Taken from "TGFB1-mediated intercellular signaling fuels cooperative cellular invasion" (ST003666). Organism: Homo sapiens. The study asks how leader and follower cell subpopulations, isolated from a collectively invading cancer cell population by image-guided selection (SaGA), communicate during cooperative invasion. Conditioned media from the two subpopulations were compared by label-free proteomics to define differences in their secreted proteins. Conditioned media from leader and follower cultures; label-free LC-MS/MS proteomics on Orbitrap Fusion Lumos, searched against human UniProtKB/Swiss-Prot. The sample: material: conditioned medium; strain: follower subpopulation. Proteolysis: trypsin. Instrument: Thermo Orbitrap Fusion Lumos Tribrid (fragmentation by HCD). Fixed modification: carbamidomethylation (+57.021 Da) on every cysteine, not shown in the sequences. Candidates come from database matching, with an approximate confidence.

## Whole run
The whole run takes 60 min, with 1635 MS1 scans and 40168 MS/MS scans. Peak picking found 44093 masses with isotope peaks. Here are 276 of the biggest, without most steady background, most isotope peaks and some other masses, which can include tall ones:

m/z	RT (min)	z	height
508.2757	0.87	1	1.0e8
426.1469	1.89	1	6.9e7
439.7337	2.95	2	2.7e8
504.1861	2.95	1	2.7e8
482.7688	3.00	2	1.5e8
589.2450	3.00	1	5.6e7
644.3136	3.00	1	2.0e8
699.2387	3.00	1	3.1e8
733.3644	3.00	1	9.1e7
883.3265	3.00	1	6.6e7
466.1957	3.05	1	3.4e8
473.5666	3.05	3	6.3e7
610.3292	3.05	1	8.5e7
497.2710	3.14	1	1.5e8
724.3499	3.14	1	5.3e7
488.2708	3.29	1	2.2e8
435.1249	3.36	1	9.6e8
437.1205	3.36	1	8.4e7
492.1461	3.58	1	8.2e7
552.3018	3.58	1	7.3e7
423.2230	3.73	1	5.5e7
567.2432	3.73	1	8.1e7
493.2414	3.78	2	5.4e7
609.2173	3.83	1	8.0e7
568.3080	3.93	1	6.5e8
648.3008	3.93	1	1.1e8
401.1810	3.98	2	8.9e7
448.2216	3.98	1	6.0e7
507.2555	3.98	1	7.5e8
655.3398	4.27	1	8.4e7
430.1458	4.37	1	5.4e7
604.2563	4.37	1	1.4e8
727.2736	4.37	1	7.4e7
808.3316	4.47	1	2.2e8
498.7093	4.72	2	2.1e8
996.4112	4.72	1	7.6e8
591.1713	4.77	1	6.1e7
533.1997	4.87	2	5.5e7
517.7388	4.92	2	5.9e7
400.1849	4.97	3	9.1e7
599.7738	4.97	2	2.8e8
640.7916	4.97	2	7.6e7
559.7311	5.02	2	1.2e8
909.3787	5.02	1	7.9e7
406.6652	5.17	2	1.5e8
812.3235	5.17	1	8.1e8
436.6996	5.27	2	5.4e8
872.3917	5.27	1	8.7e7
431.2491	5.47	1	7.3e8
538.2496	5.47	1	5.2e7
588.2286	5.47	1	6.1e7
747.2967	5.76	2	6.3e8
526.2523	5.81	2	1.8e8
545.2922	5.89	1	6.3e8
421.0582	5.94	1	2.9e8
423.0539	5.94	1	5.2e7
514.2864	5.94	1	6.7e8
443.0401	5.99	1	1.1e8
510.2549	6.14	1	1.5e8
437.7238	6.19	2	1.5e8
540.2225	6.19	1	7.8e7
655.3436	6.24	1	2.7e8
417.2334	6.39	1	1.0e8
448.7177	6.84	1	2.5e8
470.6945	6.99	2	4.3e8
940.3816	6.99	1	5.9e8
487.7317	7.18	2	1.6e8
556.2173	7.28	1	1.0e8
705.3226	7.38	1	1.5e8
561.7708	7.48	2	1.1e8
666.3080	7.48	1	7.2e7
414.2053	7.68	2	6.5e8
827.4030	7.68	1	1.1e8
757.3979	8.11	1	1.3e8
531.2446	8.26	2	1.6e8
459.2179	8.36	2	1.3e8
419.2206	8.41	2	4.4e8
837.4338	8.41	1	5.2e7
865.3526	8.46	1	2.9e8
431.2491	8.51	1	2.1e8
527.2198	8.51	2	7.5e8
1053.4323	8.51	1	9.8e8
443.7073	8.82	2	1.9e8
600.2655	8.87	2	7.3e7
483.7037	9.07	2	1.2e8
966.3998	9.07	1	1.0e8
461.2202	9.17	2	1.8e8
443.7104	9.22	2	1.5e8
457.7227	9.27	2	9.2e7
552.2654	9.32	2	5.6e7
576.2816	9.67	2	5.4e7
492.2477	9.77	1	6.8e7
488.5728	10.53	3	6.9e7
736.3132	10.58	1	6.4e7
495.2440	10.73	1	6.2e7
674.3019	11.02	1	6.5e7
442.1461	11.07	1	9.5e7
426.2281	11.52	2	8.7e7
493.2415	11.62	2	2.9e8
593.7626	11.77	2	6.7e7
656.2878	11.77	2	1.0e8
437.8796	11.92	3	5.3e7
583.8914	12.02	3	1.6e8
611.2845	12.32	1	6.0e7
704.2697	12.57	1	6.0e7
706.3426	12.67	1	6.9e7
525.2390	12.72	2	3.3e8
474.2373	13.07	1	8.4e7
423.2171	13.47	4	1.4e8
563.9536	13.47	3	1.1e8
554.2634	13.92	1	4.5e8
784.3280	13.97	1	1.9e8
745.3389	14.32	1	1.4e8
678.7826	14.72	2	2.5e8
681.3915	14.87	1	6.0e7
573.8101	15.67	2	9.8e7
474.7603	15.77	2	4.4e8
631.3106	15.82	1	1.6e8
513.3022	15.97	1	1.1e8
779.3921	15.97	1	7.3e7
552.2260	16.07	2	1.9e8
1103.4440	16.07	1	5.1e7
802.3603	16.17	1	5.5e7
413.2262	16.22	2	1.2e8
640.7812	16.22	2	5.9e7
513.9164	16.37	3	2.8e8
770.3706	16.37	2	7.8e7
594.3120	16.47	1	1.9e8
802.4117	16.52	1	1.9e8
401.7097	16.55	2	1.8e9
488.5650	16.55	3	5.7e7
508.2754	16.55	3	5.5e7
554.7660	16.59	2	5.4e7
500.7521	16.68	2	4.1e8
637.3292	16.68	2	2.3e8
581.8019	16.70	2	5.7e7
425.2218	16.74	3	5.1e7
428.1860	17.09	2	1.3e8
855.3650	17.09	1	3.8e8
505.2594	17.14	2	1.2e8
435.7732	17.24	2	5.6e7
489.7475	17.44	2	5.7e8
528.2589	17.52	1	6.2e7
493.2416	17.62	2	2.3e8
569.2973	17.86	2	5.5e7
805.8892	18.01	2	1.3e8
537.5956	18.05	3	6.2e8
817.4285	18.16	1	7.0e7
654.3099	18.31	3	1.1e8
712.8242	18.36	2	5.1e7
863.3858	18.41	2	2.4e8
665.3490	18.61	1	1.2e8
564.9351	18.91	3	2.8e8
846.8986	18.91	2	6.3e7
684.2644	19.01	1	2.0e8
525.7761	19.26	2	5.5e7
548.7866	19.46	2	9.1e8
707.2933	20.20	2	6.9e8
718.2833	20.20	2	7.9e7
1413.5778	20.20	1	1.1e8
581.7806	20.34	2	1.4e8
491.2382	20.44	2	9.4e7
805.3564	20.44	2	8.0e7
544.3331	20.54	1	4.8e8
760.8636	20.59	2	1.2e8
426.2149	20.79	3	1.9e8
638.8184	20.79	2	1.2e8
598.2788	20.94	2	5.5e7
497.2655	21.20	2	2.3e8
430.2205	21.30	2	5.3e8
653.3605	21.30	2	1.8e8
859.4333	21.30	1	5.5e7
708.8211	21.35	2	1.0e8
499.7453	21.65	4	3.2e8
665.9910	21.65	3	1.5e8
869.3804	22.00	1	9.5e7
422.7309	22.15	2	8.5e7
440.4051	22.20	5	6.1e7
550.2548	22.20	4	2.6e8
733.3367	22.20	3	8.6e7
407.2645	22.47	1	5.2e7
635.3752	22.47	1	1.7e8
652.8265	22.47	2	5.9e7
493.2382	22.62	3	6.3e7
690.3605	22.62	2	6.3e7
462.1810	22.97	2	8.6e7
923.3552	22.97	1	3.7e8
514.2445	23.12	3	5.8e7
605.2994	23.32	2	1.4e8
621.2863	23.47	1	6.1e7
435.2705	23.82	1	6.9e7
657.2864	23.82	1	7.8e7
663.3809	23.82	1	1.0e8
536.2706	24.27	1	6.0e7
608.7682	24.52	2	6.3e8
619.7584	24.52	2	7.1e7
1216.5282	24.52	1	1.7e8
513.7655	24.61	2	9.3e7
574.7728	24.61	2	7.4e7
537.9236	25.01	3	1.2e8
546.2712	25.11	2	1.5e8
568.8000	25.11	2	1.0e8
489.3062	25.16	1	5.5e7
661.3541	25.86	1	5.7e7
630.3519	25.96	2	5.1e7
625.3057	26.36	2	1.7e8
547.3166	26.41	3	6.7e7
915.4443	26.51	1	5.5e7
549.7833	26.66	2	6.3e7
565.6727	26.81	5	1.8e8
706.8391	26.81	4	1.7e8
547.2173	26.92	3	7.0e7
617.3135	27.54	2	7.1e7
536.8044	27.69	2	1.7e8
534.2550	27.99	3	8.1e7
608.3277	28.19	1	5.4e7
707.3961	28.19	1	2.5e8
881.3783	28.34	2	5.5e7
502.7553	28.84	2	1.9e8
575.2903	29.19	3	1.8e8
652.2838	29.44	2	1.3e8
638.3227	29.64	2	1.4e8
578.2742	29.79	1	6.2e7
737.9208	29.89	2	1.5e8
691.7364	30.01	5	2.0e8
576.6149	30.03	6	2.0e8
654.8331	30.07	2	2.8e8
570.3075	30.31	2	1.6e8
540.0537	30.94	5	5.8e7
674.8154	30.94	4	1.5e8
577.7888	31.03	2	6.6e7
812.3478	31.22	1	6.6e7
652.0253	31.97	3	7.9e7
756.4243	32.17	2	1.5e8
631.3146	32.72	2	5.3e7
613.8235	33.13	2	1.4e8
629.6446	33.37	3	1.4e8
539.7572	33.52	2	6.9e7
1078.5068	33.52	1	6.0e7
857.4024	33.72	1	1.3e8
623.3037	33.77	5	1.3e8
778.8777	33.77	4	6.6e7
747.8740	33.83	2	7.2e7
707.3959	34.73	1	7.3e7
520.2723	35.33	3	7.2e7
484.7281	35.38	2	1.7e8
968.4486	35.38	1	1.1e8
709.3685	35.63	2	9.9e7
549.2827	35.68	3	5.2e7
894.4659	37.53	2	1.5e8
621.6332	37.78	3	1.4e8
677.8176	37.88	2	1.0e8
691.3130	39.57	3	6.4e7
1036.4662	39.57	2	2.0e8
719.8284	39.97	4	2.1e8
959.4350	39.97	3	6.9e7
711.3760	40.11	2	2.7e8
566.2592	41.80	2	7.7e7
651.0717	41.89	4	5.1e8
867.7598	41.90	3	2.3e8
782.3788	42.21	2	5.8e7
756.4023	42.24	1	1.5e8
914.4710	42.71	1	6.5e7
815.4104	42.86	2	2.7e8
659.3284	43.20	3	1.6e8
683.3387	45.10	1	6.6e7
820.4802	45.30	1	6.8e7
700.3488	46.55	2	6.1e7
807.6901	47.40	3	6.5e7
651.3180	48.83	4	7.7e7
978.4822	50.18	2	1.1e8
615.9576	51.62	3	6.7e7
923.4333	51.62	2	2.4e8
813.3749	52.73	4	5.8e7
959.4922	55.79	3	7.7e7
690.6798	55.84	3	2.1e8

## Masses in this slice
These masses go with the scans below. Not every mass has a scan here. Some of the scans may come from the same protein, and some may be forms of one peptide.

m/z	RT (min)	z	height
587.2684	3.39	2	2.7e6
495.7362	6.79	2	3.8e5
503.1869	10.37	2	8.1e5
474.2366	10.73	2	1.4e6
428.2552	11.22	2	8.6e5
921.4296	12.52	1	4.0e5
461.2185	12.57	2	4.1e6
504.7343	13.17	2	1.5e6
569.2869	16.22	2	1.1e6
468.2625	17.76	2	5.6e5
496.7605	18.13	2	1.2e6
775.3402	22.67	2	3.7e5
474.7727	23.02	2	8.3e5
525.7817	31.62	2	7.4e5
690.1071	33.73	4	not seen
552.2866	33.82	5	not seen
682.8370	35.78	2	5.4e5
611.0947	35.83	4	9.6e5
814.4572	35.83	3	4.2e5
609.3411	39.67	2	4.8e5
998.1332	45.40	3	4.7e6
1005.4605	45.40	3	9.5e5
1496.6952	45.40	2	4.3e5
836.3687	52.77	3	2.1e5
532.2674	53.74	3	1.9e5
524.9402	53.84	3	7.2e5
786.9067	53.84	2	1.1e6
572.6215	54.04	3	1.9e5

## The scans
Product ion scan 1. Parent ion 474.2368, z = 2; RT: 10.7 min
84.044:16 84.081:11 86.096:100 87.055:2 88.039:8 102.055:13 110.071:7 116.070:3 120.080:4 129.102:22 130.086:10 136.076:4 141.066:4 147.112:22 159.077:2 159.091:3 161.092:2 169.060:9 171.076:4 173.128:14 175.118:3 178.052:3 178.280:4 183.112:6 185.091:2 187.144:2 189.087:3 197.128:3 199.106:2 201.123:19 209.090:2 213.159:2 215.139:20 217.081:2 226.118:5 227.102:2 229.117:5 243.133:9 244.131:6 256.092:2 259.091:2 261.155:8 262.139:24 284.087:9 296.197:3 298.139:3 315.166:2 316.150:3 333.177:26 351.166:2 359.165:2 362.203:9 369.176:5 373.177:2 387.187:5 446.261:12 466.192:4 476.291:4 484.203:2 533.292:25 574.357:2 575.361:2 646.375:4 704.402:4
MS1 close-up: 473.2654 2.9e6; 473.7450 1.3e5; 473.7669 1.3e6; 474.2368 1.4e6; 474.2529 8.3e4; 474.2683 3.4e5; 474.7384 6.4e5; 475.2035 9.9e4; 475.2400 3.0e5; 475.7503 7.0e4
Best match: EGDLSLADK (prob. 99%)
From: Protein AHNAK2 (AHNAK2, Q8IVF2)
Assignments:
147.112	y1
262.139	y2
333.177	y3
446.261	y4
533.292	y5
646.375	y6
129.102	y1-H2O
130.086	y1-NH3
244.131	y2-H2O
315.166	y3-H2O
316.150	y3-NH3
169.060	b2-H2O
284.087	b3-H2O
484.203	b5-H2O
102.055	a1
159.077	a2
173.128	int(LS-CO)
183.112	int(LS-H2O)
201.123	int(LS)
229.117	int(DL)
387.187	int(SLAD)
84.044	E-H2O immonium
84.081	K-NH3 immonium
86.096	L/I immonium
88.039	D immonium

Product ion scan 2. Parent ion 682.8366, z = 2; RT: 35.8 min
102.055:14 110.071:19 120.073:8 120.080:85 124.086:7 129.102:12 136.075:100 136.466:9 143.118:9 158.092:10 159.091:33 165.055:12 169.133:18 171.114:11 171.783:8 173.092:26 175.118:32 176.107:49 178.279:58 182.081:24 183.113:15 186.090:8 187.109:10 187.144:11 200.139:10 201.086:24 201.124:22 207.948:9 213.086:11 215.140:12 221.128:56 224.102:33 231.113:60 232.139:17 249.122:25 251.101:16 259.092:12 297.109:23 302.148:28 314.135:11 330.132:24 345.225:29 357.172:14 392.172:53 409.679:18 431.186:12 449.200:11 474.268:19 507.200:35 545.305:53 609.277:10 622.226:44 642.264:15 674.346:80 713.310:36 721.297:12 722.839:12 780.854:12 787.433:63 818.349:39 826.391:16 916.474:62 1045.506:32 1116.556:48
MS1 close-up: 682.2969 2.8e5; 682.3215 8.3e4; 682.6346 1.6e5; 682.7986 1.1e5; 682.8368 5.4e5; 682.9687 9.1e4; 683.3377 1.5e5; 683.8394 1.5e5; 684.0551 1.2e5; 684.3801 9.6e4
Best match: FTAEELEAEIGR (prob. 99%)
From: Heat shock 70 kDa protein 13 (HSPA13, P48723)
Assignments:
175.118	y1
232.139	y2
345.225	y3
474.268	y4
545.305	y5
674.346	y6
787.433	y7
916.474	y8
1045.506	y9
1116.556	y10
249.122	b2
449.200	b4
158.092	y1-NH3
231.113	b2-H2O
302.148	b3-H2O
431.186	b4-H2O
221.128	a2
143.118	int(IG-CO)
171.114	int(IG)
173.092	int(TA)
201.086	int(AE)
259.092	int(EE)
330.132	int(AEE)
102.055	E immonium
120.080	F immonium

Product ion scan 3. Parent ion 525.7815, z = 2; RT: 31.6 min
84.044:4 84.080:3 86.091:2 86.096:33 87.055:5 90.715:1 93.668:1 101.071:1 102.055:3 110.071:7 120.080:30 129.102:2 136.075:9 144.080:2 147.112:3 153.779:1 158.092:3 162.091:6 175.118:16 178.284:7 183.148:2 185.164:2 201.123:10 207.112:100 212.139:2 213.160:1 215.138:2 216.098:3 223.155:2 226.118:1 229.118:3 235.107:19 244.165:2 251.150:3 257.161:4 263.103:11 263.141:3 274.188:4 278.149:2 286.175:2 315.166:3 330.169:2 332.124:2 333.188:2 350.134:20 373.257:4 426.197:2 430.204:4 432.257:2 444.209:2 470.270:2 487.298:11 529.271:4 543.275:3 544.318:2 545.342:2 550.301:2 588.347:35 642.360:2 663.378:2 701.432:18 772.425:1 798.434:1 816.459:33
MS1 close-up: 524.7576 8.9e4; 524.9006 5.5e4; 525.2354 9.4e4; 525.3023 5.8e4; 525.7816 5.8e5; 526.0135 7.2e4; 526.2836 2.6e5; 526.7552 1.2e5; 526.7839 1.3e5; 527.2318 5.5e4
Best match: SFDITNVVR (prob. 99%)
From: Beta-mannosidase (MANBA, O00462)
Assignments:
175.118	y1
274.188	y2
373.257	y3
487.298	y4
588.347	y5
701.432	y6
816.459	y7
235.107	b2
350.134	b3
158.092	y1-NH3
257.161	y2-NH3
470.270	y4-NH3
332.124	b3-H2O
207.112	a2
201.123	int(DI-CO)
215.138	int(IT)
216.098	int(TN)
229.118	int(DI)
263.103	int(FD)
315.166	int(TNV)
330.169	int(DIT)
444.209	int(DITN)
86.096	L/I immonium
87.055	N immonium
120.080	F immonium

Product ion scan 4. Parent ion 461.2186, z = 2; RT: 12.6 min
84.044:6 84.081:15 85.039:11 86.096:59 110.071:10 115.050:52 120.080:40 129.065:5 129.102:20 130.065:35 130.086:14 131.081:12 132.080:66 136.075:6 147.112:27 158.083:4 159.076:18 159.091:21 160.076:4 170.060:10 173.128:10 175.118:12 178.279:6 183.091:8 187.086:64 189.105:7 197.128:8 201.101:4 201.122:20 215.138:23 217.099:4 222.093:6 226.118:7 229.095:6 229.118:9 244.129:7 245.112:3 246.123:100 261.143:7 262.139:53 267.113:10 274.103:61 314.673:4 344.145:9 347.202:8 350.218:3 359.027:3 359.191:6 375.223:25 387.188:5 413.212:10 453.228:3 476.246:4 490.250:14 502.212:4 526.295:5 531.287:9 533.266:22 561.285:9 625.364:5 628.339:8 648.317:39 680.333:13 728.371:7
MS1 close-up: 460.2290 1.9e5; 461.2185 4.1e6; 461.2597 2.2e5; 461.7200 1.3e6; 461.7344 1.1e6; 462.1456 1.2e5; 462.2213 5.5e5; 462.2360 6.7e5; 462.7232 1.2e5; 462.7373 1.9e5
Best match: SWSADLDK (prob. 99%)
From: Tumor necrosis factor receptor superfamily member 12A (TNFRSF12A, Q9NP84)
Assignments:
147.112	y1
262.139	y2
375.223	y3
490.250	y4
561.285	y5
648.317	y6
129.102	y1-H2O
130.086	y1-NH3
244.129	y2-H2O
245.112	y2-NH3
246.123	a2
274.103	int(SAD)
344.145	int(DLD)
387.188	int(SADL)
84.081	K-NH3 immonium
86.096	L/I immonium
159.091	W immonium

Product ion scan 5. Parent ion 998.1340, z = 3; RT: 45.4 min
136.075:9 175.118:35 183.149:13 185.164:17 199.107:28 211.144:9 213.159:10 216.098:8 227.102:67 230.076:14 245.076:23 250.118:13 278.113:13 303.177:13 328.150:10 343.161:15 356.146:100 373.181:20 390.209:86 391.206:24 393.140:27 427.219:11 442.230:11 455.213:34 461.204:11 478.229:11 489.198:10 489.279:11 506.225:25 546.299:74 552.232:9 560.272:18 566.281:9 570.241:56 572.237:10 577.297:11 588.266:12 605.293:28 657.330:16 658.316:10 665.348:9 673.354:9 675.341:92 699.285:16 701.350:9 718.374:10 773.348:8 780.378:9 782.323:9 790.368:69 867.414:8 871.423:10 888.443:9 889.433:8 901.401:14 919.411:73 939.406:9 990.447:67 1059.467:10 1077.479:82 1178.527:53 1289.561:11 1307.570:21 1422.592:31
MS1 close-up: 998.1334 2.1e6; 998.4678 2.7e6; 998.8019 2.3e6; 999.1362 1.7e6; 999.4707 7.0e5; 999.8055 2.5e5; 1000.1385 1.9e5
Best match: VLDNYLTSPLPEEVDETSAEDEGVSQR (prob. 99%)
From: Chloride intracellular channel protein 1 (CLIC1, O00299)
Assignments:
175.118	y1
303.177	y2
390.209	y3
489.279	y4
546.299	y5
675.341	y6
790.368	y7
919.411	y8
990.447	y9
1077.479	y10
1178.527	y11
1307.570	y12
1422.592	y13
213.159	b2
442.230	b4
605.293	b5
718.374	b6
373.181	y3-NH3
657.330	y6-H2O
658.316	y6-NH3
773.348	y7-NH3
901.401	y8-H2O
1059.467	y10-H2O
1289.561	y12-H2O
588.266	b5-NH3
701.350	b6-NH3
888.443	b8-H2O
889.433	b8-NH3
185.164	a2
577.297	a5
183.149	int(PL-CO)
199.107	int(PE-CO)
211.144	int(PL)
216.098	int(SQ)
227.102	int(PE)
230.076	int(DN)
245.076	int(DE)
250.118	int(NY-CO)
278.113	int(NY)
343.161	int(LDN)
356.146	int(PEE)
393.140	int(DNY)
455.213	int(PEEV)
506.225	int(LDNY)
566.281	int(PLPEE)
570.241	int(PEEVD)
665.348	int(PLPEEV)
699.285	int(PEEVDE)
136.075	Y immonium

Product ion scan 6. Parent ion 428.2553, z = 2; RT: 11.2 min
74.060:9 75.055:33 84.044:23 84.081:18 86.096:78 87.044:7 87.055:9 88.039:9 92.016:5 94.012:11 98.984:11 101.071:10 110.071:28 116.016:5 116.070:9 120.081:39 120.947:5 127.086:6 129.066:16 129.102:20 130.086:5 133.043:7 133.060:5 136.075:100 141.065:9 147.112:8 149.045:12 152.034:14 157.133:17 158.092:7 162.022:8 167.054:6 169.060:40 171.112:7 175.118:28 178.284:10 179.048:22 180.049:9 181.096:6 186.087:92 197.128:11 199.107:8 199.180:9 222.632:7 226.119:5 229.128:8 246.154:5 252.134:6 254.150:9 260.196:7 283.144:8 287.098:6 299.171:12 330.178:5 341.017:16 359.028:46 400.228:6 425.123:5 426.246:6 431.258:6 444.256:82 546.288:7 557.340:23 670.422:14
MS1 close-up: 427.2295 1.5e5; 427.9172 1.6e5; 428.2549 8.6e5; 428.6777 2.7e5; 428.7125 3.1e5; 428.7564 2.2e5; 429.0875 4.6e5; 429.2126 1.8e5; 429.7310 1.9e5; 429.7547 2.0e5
Best match: GQIIPTAR (prob. 98%)
From: Elongation factor 2 (EEF2, P13639) (or a close relative)
Assignments:
175.118	y1
246.154	y2
444.256	y4
222.632	y4 2+
557.340	y5
670.422	y6
186.087	b2
299.171	b3
229.128	y2-NH3
330.178	y3-NH3
426.246	y4-H2O
169.060	b2-NH3
158.092	a2
74.060	T immonium
84.044	Q-NH3 immonium
86.096	L/I immonium
101.071	Q immonium

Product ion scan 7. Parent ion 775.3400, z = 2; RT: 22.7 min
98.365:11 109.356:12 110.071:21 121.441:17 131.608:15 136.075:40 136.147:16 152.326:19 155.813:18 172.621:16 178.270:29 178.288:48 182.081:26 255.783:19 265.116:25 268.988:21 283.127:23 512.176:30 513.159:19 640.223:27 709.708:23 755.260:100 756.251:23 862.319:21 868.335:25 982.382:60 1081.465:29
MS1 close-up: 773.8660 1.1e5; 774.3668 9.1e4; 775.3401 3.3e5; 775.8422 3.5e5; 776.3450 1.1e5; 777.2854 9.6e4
Best match: HDSGDQDINVVSTY (prob. 99%)
From: 5'-nucleotidase (NT5E, P21589)
Assignments:
182.081	y1
283.127	y2
512.176	b5
640.223	b6
755.260	b7
868.335	b8
982.382	b9
1081.465	b10
265.116	y2-H2O
110.071	H immonium
136.075	Y immonium

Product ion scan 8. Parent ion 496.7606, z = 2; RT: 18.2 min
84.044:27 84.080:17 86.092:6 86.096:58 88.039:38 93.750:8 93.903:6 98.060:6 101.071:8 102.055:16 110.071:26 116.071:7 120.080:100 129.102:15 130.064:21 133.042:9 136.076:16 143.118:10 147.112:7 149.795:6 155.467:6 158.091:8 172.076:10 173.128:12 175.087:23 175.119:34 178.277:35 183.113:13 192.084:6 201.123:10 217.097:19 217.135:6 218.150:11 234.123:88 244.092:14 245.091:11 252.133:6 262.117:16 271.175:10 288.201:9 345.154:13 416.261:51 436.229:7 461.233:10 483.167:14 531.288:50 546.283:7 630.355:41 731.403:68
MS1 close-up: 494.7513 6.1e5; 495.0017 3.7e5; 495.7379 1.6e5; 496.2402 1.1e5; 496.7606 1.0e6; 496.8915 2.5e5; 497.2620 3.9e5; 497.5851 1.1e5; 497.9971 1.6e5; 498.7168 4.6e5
Best match: NFTVDQIR (prob. 99%)
From: Elongation factor 2 (EEF2, P13639)
Assignments:
175.119	y1
288.201	y2
416.261	y3
531.288	y4
630.355	y5
731.403	y6
262.117	b2
158.091	y1-NH3
271.175	y2-NH3
245.091	b2-NH3
345.154	b3-H2O
234.123	a2
173.128	int(TV-CO)
183.113	int(TV-H2O)
201.123	int(TV)
244.092	int(DQ)
84.044	Q-NH3 immonium
86.096	L/I immonium
88.039	D immonium
101.071	Q immonium
120.080	F immonium

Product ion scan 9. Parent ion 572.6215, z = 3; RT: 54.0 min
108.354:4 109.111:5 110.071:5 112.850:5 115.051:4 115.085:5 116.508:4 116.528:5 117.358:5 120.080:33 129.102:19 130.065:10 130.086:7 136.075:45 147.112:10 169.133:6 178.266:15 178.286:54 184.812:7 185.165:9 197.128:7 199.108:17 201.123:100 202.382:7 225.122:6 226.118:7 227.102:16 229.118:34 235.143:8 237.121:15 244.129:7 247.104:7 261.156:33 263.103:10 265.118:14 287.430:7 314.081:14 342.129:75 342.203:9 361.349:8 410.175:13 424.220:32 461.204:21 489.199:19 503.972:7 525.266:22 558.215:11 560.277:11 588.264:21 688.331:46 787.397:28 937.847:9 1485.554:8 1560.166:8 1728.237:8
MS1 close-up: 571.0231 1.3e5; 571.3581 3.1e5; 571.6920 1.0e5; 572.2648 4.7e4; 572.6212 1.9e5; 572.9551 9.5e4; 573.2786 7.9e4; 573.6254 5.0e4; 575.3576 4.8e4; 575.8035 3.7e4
Best match: DLLPEDFVVYTYNK (prob. 99%)
From: Disintegrin and metalloproteinase domain-containing protein 9 (ADAM9, Q13443)
Assignments:
147.112	y1
261.156	y2
424.220	y3
525.266	y4
688.331	y5
787.397	y6
229.118	b2
342.203	b3
129.102	y1-H2O
130.086	y1-NH3
244.129	y2-NH3
201.123	a2
199.108	int(PE-CO)
227.102	int(PE)
237.121	int(YT-CO)
263.103	int(DF)
265.118	int(YT)
342.129	int(PED)
489.199	int(PEDF)
588.264	int(PEDFV)
120.080	F immonium
136.075	Y immonium

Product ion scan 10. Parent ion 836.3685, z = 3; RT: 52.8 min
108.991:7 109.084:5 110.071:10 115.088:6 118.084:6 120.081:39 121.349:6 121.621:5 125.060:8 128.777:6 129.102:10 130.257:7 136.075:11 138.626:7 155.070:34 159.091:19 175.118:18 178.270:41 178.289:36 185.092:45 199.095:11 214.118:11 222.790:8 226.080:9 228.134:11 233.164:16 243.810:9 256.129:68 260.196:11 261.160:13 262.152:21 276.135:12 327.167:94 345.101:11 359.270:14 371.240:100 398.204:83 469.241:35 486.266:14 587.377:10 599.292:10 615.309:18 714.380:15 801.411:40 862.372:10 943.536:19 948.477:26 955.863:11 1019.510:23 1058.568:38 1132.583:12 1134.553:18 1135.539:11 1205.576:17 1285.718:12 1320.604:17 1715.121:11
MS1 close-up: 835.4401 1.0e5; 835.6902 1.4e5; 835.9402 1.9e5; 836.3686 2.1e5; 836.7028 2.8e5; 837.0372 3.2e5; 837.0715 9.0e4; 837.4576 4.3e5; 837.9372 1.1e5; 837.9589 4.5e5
Best match: (ac)-AAAAAAAGDSDSWDADAFSVEDPVR (prob. 99%)
From: Eukaryotic translation initiation factor 3 subunit J (EIF3J, O75822)
Assignments:
175.118	y1
371.240	y3
486.266	y4
615.309	y5
714.380	y6
801.411	y7
948.477	y8
1019.510	y9
1134.553	y10
1205.576	y11
1320.604	y12
185.092	b2
256.129	b3
327.167	b4
398.204	b5
469.241	b6
228.134	a3
214.118	int(AAA)
120.081	F immonium
159.091	W immonium

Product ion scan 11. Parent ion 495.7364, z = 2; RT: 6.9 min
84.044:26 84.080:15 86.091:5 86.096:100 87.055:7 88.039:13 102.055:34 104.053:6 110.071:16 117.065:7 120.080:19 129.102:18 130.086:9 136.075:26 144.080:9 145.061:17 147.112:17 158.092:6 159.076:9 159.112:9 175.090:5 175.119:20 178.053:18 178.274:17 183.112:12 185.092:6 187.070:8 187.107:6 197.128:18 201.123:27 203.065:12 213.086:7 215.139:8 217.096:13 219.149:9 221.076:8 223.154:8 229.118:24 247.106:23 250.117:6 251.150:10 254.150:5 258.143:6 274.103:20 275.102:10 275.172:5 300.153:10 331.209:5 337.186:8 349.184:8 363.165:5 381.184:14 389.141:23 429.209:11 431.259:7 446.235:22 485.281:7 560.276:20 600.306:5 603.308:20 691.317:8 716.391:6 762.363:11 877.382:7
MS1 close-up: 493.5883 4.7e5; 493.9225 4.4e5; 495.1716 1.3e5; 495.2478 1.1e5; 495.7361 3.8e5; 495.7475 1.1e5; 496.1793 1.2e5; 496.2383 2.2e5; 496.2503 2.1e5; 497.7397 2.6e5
Best match: IDAMNPSSR (prob. 99%)
From: Eukaryotic translation initiation factor 3 subunit J (EIF3J, O75822)
Assignments:
175.119	y1
349.184	y3
446.235	y4
560.276	y5
691.317	y6
877.382	y8
229.118	b2
300.153	b3
158.092	y1-NH3
429.209	y4-NH3
201.123	a2
86.096	L/I immonium
87.055	N immonium
88.039	D immonium
104.053	M immonium

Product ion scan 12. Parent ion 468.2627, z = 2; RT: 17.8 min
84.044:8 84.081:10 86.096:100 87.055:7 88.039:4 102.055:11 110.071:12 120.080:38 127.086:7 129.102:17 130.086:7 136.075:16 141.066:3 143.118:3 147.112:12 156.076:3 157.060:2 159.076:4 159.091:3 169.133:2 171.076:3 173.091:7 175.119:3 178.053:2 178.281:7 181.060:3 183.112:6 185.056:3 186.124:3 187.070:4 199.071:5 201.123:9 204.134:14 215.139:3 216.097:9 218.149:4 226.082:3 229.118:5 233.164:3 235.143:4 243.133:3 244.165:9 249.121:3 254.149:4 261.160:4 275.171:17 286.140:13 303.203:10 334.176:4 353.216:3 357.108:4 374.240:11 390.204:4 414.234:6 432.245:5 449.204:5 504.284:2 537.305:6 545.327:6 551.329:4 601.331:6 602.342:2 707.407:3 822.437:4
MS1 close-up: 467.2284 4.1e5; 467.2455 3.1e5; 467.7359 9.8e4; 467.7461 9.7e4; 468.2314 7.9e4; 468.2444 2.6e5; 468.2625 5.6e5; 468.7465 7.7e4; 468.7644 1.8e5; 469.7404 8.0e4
Best match: LDAVYLNK (prob. 98%)
From: Thyrotropin receptor (TSHR, P16473)
Assignments:
147.112	y1
261.160	y2
374.240	y3
537.305	y4
707.407	y6
822.437	y7
229.118	b2
129.102	y1-H2O
130.086	y1-NH3
201.123	a2
286.140	int(DAV)
334.176	int(AVY)
449.204	int(DAVY)
84.081	K-NH3 immonium
86.096	L/I immonium
87.055	N immonium
88.039	D immonium
136.075	Y immonium

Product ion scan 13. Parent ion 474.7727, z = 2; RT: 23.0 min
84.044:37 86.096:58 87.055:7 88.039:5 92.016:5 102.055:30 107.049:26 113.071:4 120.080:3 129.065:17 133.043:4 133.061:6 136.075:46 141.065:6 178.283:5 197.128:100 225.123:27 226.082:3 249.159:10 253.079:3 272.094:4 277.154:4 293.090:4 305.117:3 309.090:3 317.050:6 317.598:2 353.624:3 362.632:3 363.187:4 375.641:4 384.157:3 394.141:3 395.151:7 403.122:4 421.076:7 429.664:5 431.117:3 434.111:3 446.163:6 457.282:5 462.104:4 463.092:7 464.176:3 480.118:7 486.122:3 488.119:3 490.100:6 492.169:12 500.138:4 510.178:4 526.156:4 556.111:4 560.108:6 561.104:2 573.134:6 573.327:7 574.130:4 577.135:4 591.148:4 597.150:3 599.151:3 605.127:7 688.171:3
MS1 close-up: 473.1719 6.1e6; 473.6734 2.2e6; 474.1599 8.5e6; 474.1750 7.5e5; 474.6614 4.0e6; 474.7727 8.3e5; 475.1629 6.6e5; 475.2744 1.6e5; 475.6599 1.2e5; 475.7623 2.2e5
Best match: unknown

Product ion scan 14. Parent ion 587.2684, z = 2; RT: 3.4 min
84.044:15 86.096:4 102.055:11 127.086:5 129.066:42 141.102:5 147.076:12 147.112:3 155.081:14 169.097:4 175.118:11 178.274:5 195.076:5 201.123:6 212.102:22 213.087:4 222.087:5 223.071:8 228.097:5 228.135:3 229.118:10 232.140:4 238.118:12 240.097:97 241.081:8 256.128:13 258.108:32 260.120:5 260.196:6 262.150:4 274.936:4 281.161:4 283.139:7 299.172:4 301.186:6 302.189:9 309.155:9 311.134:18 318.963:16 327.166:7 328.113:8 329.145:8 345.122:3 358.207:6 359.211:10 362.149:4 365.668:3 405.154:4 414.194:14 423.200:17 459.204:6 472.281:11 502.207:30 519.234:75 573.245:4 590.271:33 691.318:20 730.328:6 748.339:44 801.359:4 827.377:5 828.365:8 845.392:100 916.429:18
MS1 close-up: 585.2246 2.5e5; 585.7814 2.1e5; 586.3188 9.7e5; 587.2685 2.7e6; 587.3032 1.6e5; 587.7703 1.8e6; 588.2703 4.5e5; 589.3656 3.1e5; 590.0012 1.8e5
Best match: EQAPGTAPCSR (prob. 99%)
From: Tumor necrosis factor receptor superfamily member 12A (TNFRSF12A, Q9NP84)
Assignments:
175.118	y1
262.150	y2
519.234	y4
590.271	y5
691.318	y6
748.339	y7
845.392	y8
423.200	y8 2+
916.429	y9
258.108	b2
329.145	b3
405.154	y3-NH3
502.207	y4-NH3
573.245	y5-NH3
730.328	y7-H2O
365.668	y7-H2O 2+
827.377	y8-H2O
828.365	y8-NH3
414.194	y8-H2O 2+
240.097	b2-H2O
241.081	b2-NH3
311.134	b3-H2O
102.055	a1
127.086	int(PG-CO)
141.102	int(AP-CO)
155.081	int(PG)
169.097	int(AP)
238.118	int(PGT-H2O)
256.128	int(PGT)
327.166	int(APGT)
345.122	int(PCS)
84.044	E-H2O immonium

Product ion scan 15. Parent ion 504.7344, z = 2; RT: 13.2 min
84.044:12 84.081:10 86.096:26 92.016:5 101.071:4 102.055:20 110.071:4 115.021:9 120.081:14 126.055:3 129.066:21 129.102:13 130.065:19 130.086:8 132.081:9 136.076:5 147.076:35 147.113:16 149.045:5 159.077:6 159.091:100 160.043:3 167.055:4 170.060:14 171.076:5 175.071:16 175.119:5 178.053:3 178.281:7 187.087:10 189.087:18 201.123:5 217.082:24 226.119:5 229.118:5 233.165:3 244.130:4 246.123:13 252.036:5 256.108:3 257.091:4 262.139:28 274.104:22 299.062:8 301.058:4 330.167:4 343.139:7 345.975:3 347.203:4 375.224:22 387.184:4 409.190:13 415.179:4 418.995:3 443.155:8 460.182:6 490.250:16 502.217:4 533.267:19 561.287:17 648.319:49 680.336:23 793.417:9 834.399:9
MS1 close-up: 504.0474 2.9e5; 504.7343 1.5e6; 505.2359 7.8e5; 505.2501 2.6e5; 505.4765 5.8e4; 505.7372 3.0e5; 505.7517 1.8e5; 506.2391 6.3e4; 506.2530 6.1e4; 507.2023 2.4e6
Relative to scan 4, the neutral mass is about 87.03 Da heavier. The peaks in common include that scan's y1, y2, y3, y4, y5 and y6.
Best match: SSWSADLDK (prob. 99%)
From: Tumor necrosis factor receptor superfamily member 12A (TNFRSF12A, Q9NP84)
Assignments:
147.113	y1
262.139	y2
375.224	y3
490.250	y4
561.287	y5
648.319	y6
834.399	y7
175.071	b2
129.102	y1-H2O
130.086	y1-NH3
244.130	y2-H2O
409.190	y7-NH3 2+
343.139	b3-H2O
147.076	a2
159.077	int(SA)
201.123	int(DL-CO)
229.118	int(DL)
274.104	int(SAD)
387.184	int(SADL)
415.179	int(ADLD)
460.182	int(WSAD)
84.081	K-NH3 immonium
86.096	L/I immonium
159.091	W immonium

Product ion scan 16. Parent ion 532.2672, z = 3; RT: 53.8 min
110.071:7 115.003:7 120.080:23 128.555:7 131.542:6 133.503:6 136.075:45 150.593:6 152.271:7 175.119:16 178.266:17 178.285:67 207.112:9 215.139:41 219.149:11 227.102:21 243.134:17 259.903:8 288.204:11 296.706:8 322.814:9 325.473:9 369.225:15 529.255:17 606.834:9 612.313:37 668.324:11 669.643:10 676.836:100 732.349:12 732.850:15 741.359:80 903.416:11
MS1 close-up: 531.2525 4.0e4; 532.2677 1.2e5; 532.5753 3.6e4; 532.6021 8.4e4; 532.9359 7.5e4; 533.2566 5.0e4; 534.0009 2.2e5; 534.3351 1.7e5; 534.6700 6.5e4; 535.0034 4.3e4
Best match: IEEFLEAVLCPPR and a sodium ion in place of a proton (+21.982 Da), position not fixed by the fragments (prob. 90%)
From: Chloride intracellular channel protein 1 (CLIC1, O00299)
Assignments:
175.119	y1
369.225	y3
529.255	y4
612.313	y10 2+
676.836	y11 2+
741.359	y12 2+
243.134	b2
668.324	y11-NH3 2+
732.349	y12-H2O 2+
732.850	y12-NH3 2+
215.139	a2
120.080	F immonium

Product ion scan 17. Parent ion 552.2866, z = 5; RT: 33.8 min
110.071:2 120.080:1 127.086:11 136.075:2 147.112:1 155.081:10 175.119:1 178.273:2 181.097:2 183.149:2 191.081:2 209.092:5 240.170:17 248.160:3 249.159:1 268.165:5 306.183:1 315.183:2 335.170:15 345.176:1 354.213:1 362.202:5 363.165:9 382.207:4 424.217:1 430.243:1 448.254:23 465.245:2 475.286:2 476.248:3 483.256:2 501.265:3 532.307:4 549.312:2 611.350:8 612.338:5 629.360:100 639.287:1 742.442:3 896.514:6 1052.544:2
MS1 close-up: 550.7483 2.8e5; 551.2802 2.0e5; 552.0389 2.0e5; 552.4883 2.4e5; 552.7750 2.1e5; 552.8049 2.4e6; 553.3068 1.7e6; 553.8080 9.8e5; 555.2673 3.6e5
Best match: QAELLLPGAEFHHYVGGPTETHVVR (prob. 60%)
From: Tripeptidyl-peptidase 1 (TPP1, O14773), if the peptide is right
Assignments:
175.119	y1
306.183	y5 2+
1052.544	y10
424.217	b4-H2O
110.071	H immonium
120.080	F immonium
136.075	Y immonium

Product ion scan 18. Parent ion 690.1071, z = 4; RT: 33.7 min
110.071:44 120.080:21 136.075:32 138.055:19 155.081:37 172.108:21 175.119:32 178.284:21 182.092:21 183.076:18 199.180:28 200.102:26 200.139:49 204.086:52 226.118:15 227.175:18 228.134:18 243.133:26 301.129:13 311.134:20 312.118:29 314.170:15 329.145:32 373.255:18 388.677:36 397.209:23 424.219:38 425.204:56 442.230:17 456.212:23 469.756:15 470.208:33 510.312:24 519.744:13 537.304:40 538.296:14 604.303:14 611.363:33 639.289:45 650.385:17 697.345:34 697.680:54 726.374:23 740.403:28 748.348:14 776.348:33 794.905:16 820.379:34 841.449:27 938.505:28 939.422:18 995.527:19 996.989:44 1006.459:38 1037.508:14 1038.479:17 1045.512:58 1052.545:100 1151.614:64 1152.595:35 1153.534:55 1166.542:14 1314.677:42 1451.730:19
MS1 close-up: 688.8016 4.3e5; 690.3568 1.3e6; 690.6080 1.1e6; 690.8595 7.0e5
Best match: QAELLLPGAEFHHYVGGPTETHVVR (prob. 99%)
From: Tripeptidyl-peptidase 1 (TPP1, O14773)
Assignments:
175.119	y1
373.255	y3
510.312	y4
611.363	y5
740.403	y6
841.449	y7
938.505	y8
469.756	y8 2+
995.527	y9
1052.545	y10
1151.614	y11
1314.677	y12
1451.730	y13
726.374	y13 2+
794.905	y14 2+
996.989	y18 2+
1045.512	y19 2+
697.345	y19 3+
200.102	b2
329.145	b3
442.230	b4
182.092	b2-H2O
183.076	b2-NH3
311.134	b3-H2O
312.118	b3-NH3
424.219	b4-H2O
425.204	b4-NH3
537.304	b5-H2O
650.385	b6-H2O
1152.595	b11-NH3
172.108	a2
155.081	int(PG)
199.180	int(LL-CO)
226.118	int(PGA)
227.175	int(LL)
243.133	int(EL)
301.129	int(HY)
314.170	int(AEL)
639.289	int(PGAEFH)
110.071	H immonium
120.080	F immonium
136.075	Y immonium
697.680	y19 3+ iso1

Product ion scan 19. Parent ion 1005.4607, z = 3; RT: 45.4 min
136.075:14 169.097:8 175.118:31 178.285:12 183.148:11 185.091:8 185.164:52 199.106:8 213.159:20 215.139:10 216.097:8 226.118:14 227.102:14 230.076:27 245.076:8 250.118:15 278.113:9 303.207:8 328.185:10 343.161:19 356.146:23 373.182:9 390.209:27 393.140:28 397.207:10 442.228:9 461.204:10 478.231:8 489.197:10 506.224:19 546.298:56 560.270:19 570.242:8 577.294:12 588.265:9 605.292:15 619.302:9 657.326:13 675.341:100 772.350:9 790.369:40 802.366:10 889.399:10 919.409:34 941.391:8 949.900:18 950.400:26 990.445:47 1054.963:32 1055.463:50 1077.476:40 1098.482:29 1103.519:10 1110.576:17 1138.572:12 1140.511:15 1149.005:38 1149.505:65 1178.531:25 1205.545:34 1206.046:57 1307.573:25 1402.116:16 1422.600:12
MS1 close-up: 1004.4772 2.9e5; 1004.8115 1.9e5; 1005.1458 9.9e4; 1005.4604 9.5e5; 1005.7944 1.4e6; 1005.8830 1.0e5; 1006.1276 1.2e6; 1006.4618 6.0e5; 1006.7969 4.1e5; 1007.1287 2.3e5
Compared with scan 5, the neutral mass is about 21.98 Da heavier. Recurring here: that scan's y6, y7, y8, y9, y10, y11, y12 and y13.
Best match: VLDNYLTSPLPEEVDETSAEDEGVSQR plus a sodium ion in place of a proton (+21.982 Da), site not determined (prob. 90%)
From: Chloride intracellular channel protein 1 (CLIC1, O00299)
Assignments:
175.118	y1
390.209	y3
546.298	y5
675.341	y6
790.369	y7
919.409	y8
990.445	y9
1077.476	y10
1178.531	y11
1307.573	y12
1422.600	y13
949.900	y17 2+
1054.963	y19 2+
1098.482	y20 2+
1149.005	y21 2+
1205.545	y22 2+
213.159	b2
328.185	b3
442.228	b4
605.292	b5
373.182	y3-NH3
657.326	y6-H2O
772.350	y7-H2O
941.391	y17-NH3 2+
588.265	b5-NH3
185.164	a2
577.294	a5
185.091	int(SP)
199.106	int(PE-CO)
215.139	int(LT)
216.097	int(SQ)
227.102	int(PE)
230.076	int(DN)
245.076	int(DE)
250.118	int(NY-CO)
278.113	int(NY)
343.161	int(LDN)
393.140	int(DNY)
506.224	int(LDNY)
136.075	Y immonium
950.400	y17 2+ iso1
1055.463	y19 2+ iso1
1149.505	y21 2+ iso1
1206.046	y22 2+ iso1

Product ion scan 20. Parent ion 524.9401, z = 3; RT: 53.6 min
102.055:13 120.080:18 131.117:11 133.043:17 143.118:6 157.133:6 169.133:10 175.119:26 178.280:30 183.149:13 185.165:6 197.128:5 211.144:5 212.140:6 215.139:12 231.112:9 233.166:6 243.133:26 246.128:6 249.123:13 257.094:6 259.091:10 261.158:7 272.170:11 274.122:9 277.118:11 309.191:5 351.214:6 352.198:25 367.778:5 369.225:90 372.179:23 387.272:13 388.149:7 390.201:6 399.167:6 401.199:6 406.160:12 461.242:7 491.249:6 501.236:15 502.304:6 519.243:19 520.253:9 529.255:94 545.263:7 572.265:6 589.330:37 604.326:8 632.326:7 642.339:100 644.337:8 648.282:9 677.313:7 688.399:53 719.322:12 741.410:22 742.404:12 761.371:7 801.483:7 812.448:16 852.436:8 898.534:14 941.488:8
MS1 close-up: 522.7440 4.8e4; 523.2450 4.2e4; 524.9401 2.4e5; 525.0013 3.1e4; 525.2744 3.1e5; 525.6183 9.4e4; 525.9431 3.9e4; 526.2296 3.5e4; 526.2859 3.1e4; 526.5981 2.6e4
Against scan 16, the neutral mass is about 21.98 Da lighter. The peaks in common include scan 16's b2, y1, y3 and y4.
Best match: IEEFLEAVLCPPR (prob. 99%)
From: Chloride intracellular channel protein 1 (CLIC1, O00299)
Assignments:
175.119	y1
272.170	y2
369.225	y3
529.255	y4
642.339	y5
741.410	y6
812.448	y7
941.488	y8
243.133	b2
372.179	b3
519.243	b4
632.326	b5
761.371	b6
351.214	y3-H2O
352.198	y3-NH3
501.236	b4-H2O
215.139	a2
491.249	a4
233.166	int(FL-CO)
246.128	int(LC-CO)
259.091	int(EE)
261.158	int(FL)
274.122	int(LC)
388.149	int(EEF-H2O)
390.201	int(EFL)
406.160	int(EEF)
461.242	int(FLEA)
102.055	E immonium
120.080	F immonium
133.043	C(cam) immonium
Further peaks fit a co-eluting peptide: EFTGLEPIVSDVIR, 3+, precursor 525.62. Ions: b2 277.118, y3 387.272, y5 589.330, b6 677.313, y6 688.399, y7 801.483, y8 898.534

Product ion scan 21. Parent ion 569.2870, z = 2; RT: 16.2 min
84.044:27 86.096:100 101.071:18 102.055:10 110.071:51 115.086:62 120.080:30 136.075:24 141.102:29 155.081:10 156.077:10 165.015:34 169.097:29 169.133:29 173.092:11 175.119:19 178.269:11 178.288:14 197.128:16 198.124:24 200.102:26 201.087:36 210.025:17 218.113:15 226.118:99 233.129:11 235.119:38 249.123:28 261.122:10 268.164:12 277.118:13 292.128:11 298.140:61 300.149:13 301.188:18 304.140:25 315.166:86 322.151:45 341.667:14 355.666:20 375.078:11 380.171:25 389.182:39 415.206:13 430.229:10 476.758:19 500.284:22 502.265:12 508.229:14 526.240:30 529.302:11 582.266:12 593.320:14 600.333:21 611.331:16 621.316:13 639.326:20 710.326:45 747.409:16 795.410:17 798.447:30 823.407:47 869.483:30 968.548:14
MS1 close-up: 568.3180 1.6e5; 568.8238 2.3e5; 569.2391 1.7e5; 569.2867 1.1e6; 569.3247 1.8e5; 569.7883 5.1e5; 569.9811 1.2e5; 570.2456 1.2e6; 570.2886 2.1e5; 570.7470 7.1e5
Best match: SPHPYQLPQA (prob. 99%)
From: Tripeptidyl-peptidase 1 (TPP1, O14773)
Assignments:
218.113	y2
315.166	y3
322.151	b3
582.266	b5
710.326	b6
355.666	b6 2+
823.407	b7
200.102	y2-H2O
201.087	y2-NH3
298.140	y3-NH3
304.140	b3-H2O
795.410	a7
389.182	int(PYQ)
502.265	int(PYQL)
526.240	int(HPYQ)
84.044	Q-NH3 immonium
86.096	L/I immonium
101.071	Q immonium
110.071	H immonium
136.075	Y immonium

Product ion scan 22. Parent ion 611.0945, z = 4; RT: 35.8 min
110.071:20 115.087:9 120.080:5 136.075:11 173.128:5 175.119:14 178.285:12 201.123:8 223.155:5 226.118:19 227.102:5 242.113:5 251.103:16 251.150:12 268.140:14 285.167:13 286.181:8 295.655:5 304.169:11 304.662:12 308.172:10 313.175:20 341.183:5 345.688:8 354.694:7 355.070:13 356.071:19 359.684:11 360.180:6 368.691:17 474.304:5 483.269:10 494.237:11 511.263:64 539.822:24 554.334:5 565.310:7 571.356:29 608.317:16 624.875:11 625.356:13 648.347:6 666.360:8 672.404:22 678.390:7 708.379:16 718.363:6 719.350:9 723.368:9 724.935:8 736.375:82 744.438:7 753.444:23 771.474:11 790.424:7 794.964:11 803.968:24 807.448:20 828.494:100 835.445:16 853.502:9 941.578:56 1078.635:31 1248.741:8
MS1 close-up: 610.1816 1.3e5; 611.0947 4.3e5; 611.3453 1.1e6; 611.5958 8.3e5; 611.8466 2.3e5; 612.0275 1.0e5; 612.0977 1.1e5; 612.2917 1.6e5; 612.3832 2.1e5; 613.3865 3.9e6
Best match: QRPEPQVTGTVGLHLGVTPSVIR (prob. 99%)
From: Tripeptidyl-peptidase 1 (TPP1, O14773)
Assignments:
175.119	y1
474.304	y4
571.356	y5
286.181	y5 2+
672.404	y6
771.474	y7
828.494	y8
941.578	y9
1078.635	y10
539.822	y10 2+
1248.741	y12
624.875	y12 2+
724.935	y14 2+
753.444	y15 2+
803.968	y16 2+
853.502	y17 2+
285.167	b2
511.263	b4
608.317	b5
304.662	b5 2+
736.375	b6
368.691	b6 2+
835.445	b7
807.448	b15 2+
554.334	y5-NH3
744.438	y15-H2O 2+
794.964	y16-H2O 2+
268.140	b2-NH3
494.237	b4-NH3
295.655	b5-H2O 2+
718.363	b6-H2O
719.350	b6-NH3
359.684	b6-H2O 2+
360.180	b6-NH3 2+
483.269	a4
708.379	a6
173.128	int(VT-CO)
201.123	int(VT)
223.155	int(LH-CO)
226.118	int(PQ)
227.102	int(PE)
251.150	int(LH)
308.172	int(GLH)
110.071	H immonium

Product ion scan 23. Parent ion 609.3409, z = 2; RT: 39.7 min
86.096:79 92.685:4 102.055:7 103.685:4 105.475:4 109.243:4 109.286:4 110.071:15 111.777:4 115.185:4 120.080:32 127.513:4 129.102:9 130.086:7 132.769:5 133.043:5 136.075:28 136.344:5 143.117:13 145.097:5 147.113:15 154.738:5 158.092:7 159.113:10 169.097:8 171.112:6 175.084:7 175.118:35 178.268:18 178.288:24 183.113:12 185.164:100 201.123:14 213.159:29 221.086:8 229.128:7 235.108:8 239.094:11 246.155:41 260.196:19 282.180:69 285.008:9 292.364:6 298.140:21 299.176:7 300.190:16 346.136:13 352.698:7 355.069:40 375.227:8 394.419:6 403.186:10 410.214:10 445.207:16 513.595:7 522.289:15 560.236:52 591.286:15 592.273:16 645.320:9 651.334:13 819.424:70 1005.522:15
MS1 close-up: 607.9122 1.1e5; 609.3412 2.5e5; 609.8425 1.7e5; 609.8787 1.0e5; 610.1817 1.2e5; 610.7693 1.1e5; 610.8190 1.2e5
Best match: VISVPAEFDLK (prob. 99%)
From: Heat shock 70 kDa protein 13 (HSPA13, P48723)
Assignments:
147.113	y1
260.196	y2
375.227	y3
522.289	y4
651.334	y5
819.424	y7
410.214	y7 2+
1005.522	y9
213.159	b2
300.190	b3
129.102	y1-H2O
130.086	y1-NH3
282.180	b3-H2O
185.164	a2
169.097	int(PA)
183.113	int(IS-H2O)
201.123	int(IS)
298.140	int(PAE)
445.207	int(PAEF)
560.236	int(PAEFD)
86.096	L/I immonium
102.055	E immonium
120.080	F immonium

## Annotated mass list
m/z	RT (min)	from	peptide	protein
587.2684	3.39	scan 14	EQAPGTAPCSR	TNFRSF12A
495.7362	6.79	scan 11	IDAMNPSSR	EIF3J
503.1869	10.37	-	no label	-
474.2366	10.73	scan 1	EGDLSLADK	AHNAK2
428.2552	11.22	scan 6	GQIIPTAR	EEF2 (or a close relative)
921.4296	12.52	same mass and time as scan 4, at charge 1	SWSADLDK	TNFRSF12A
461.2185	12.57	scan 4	SWSADLDK	TNFRSF12A
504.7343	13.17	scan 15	SSWSADLDK	TNFRSF12A
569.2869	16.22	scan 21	SPHPYQLPQA	TPP1
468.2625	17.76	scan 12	LDAVYLNK	TSHR
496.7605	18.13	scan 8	NFTVDQIR	EEF2
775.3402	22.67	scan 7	HDSGDQDINVVSTY	NT5E
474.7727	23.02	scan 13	no label	-
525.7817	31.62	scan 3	SFDITNVVR	MANBA
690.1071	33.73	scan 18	QAELLLPGAEFHHYVGGPTETHVVR	TPP1
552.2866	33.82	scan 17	QAELLLPGAEFHHYVGGPTETHVVR (uncertain)	TPP1, if the peptide is right
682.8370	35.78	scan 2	FTAEELEAEIGR	HSPA13
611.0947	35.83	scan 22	QRPEPQVTGTVGLHLGVTPSVIR	TPP1
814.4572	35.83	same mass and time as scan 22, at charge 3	QRPEPQVTGTVGLHLGVTPSVIR	TPP1
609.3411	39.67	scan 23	VISVPAEFDLK	HSPA13
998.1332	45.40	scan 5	VLDNYLTSPLPEEVDETSAEDEGVSQR	CLIC1
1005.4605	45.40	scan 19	VLDNYLTSPLPEEVDETSAEDEGVSQR and a sodium ion in place of a proton (+21.982 Da), position not fixed by the fragments	CLIC1
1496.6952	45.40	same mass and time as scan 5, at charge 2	VLDNYLTSPLPEEVDETSAEDEGVSQR	CLIC1
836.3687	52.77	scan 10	(ac)-AAAAAAAGDSDSWDADAFSVEDPVR	EIF3J
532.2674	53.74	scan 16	IEEFLEAVLCPPR + a sodium ion in place of a proton (+21.982 Da) (site open)	CLIC1
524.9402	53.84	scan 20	IEEFLEAVLCPPR	CLIC1
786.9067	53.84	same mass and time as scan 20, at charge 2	IEEFLEAVLCPPR	CLIC1
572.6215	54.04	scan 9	DLLPEDFVVYTYNK	ADAM9

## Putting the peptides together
- Scans 2 and 23: 2 peptides of Heat shock 70 kDa protein 13 (HSPA13, P48723). These scans cover residues 107-118 and 171-181 of its 471 residues.
- Scans 4, 14 and 15: 3 peptides of Tumor necrosis factor receptor superfamily member 12A (TNFRSF12A, Q9NP84). These scans cover residues 28-38 and 40-48 of its 129 residues.
- Scans 5, 16, 19 and 20: 2 peptides of Chloride intracellular channel protein 1 (CLIC1, O00299). These scans cover residues 80-92 and 139-165 of its 241 residues.
- Scans 6 and 8: 2 peptides of Elongation factor 2 (EEF2, P13639). These scans cover residues 3-10 and 719-726 of its 858 residues. 1 of the peptides could also come from a close relative.
- Scans 10 and 11: 2 peptides of Eukaryotic translation initiation factor 3 subunit J (EIF3J, O75822). These scans cover residues 2-26 and 145-153 of its 258 residues.
- Scans 18, 21 and 22: 3 peptides of Tripeptidyl-peptidase 1 (TPP1, O14773). These scans cover residues 128-162 and 184-206 of its 563 residues. Scan 17 may belong here too.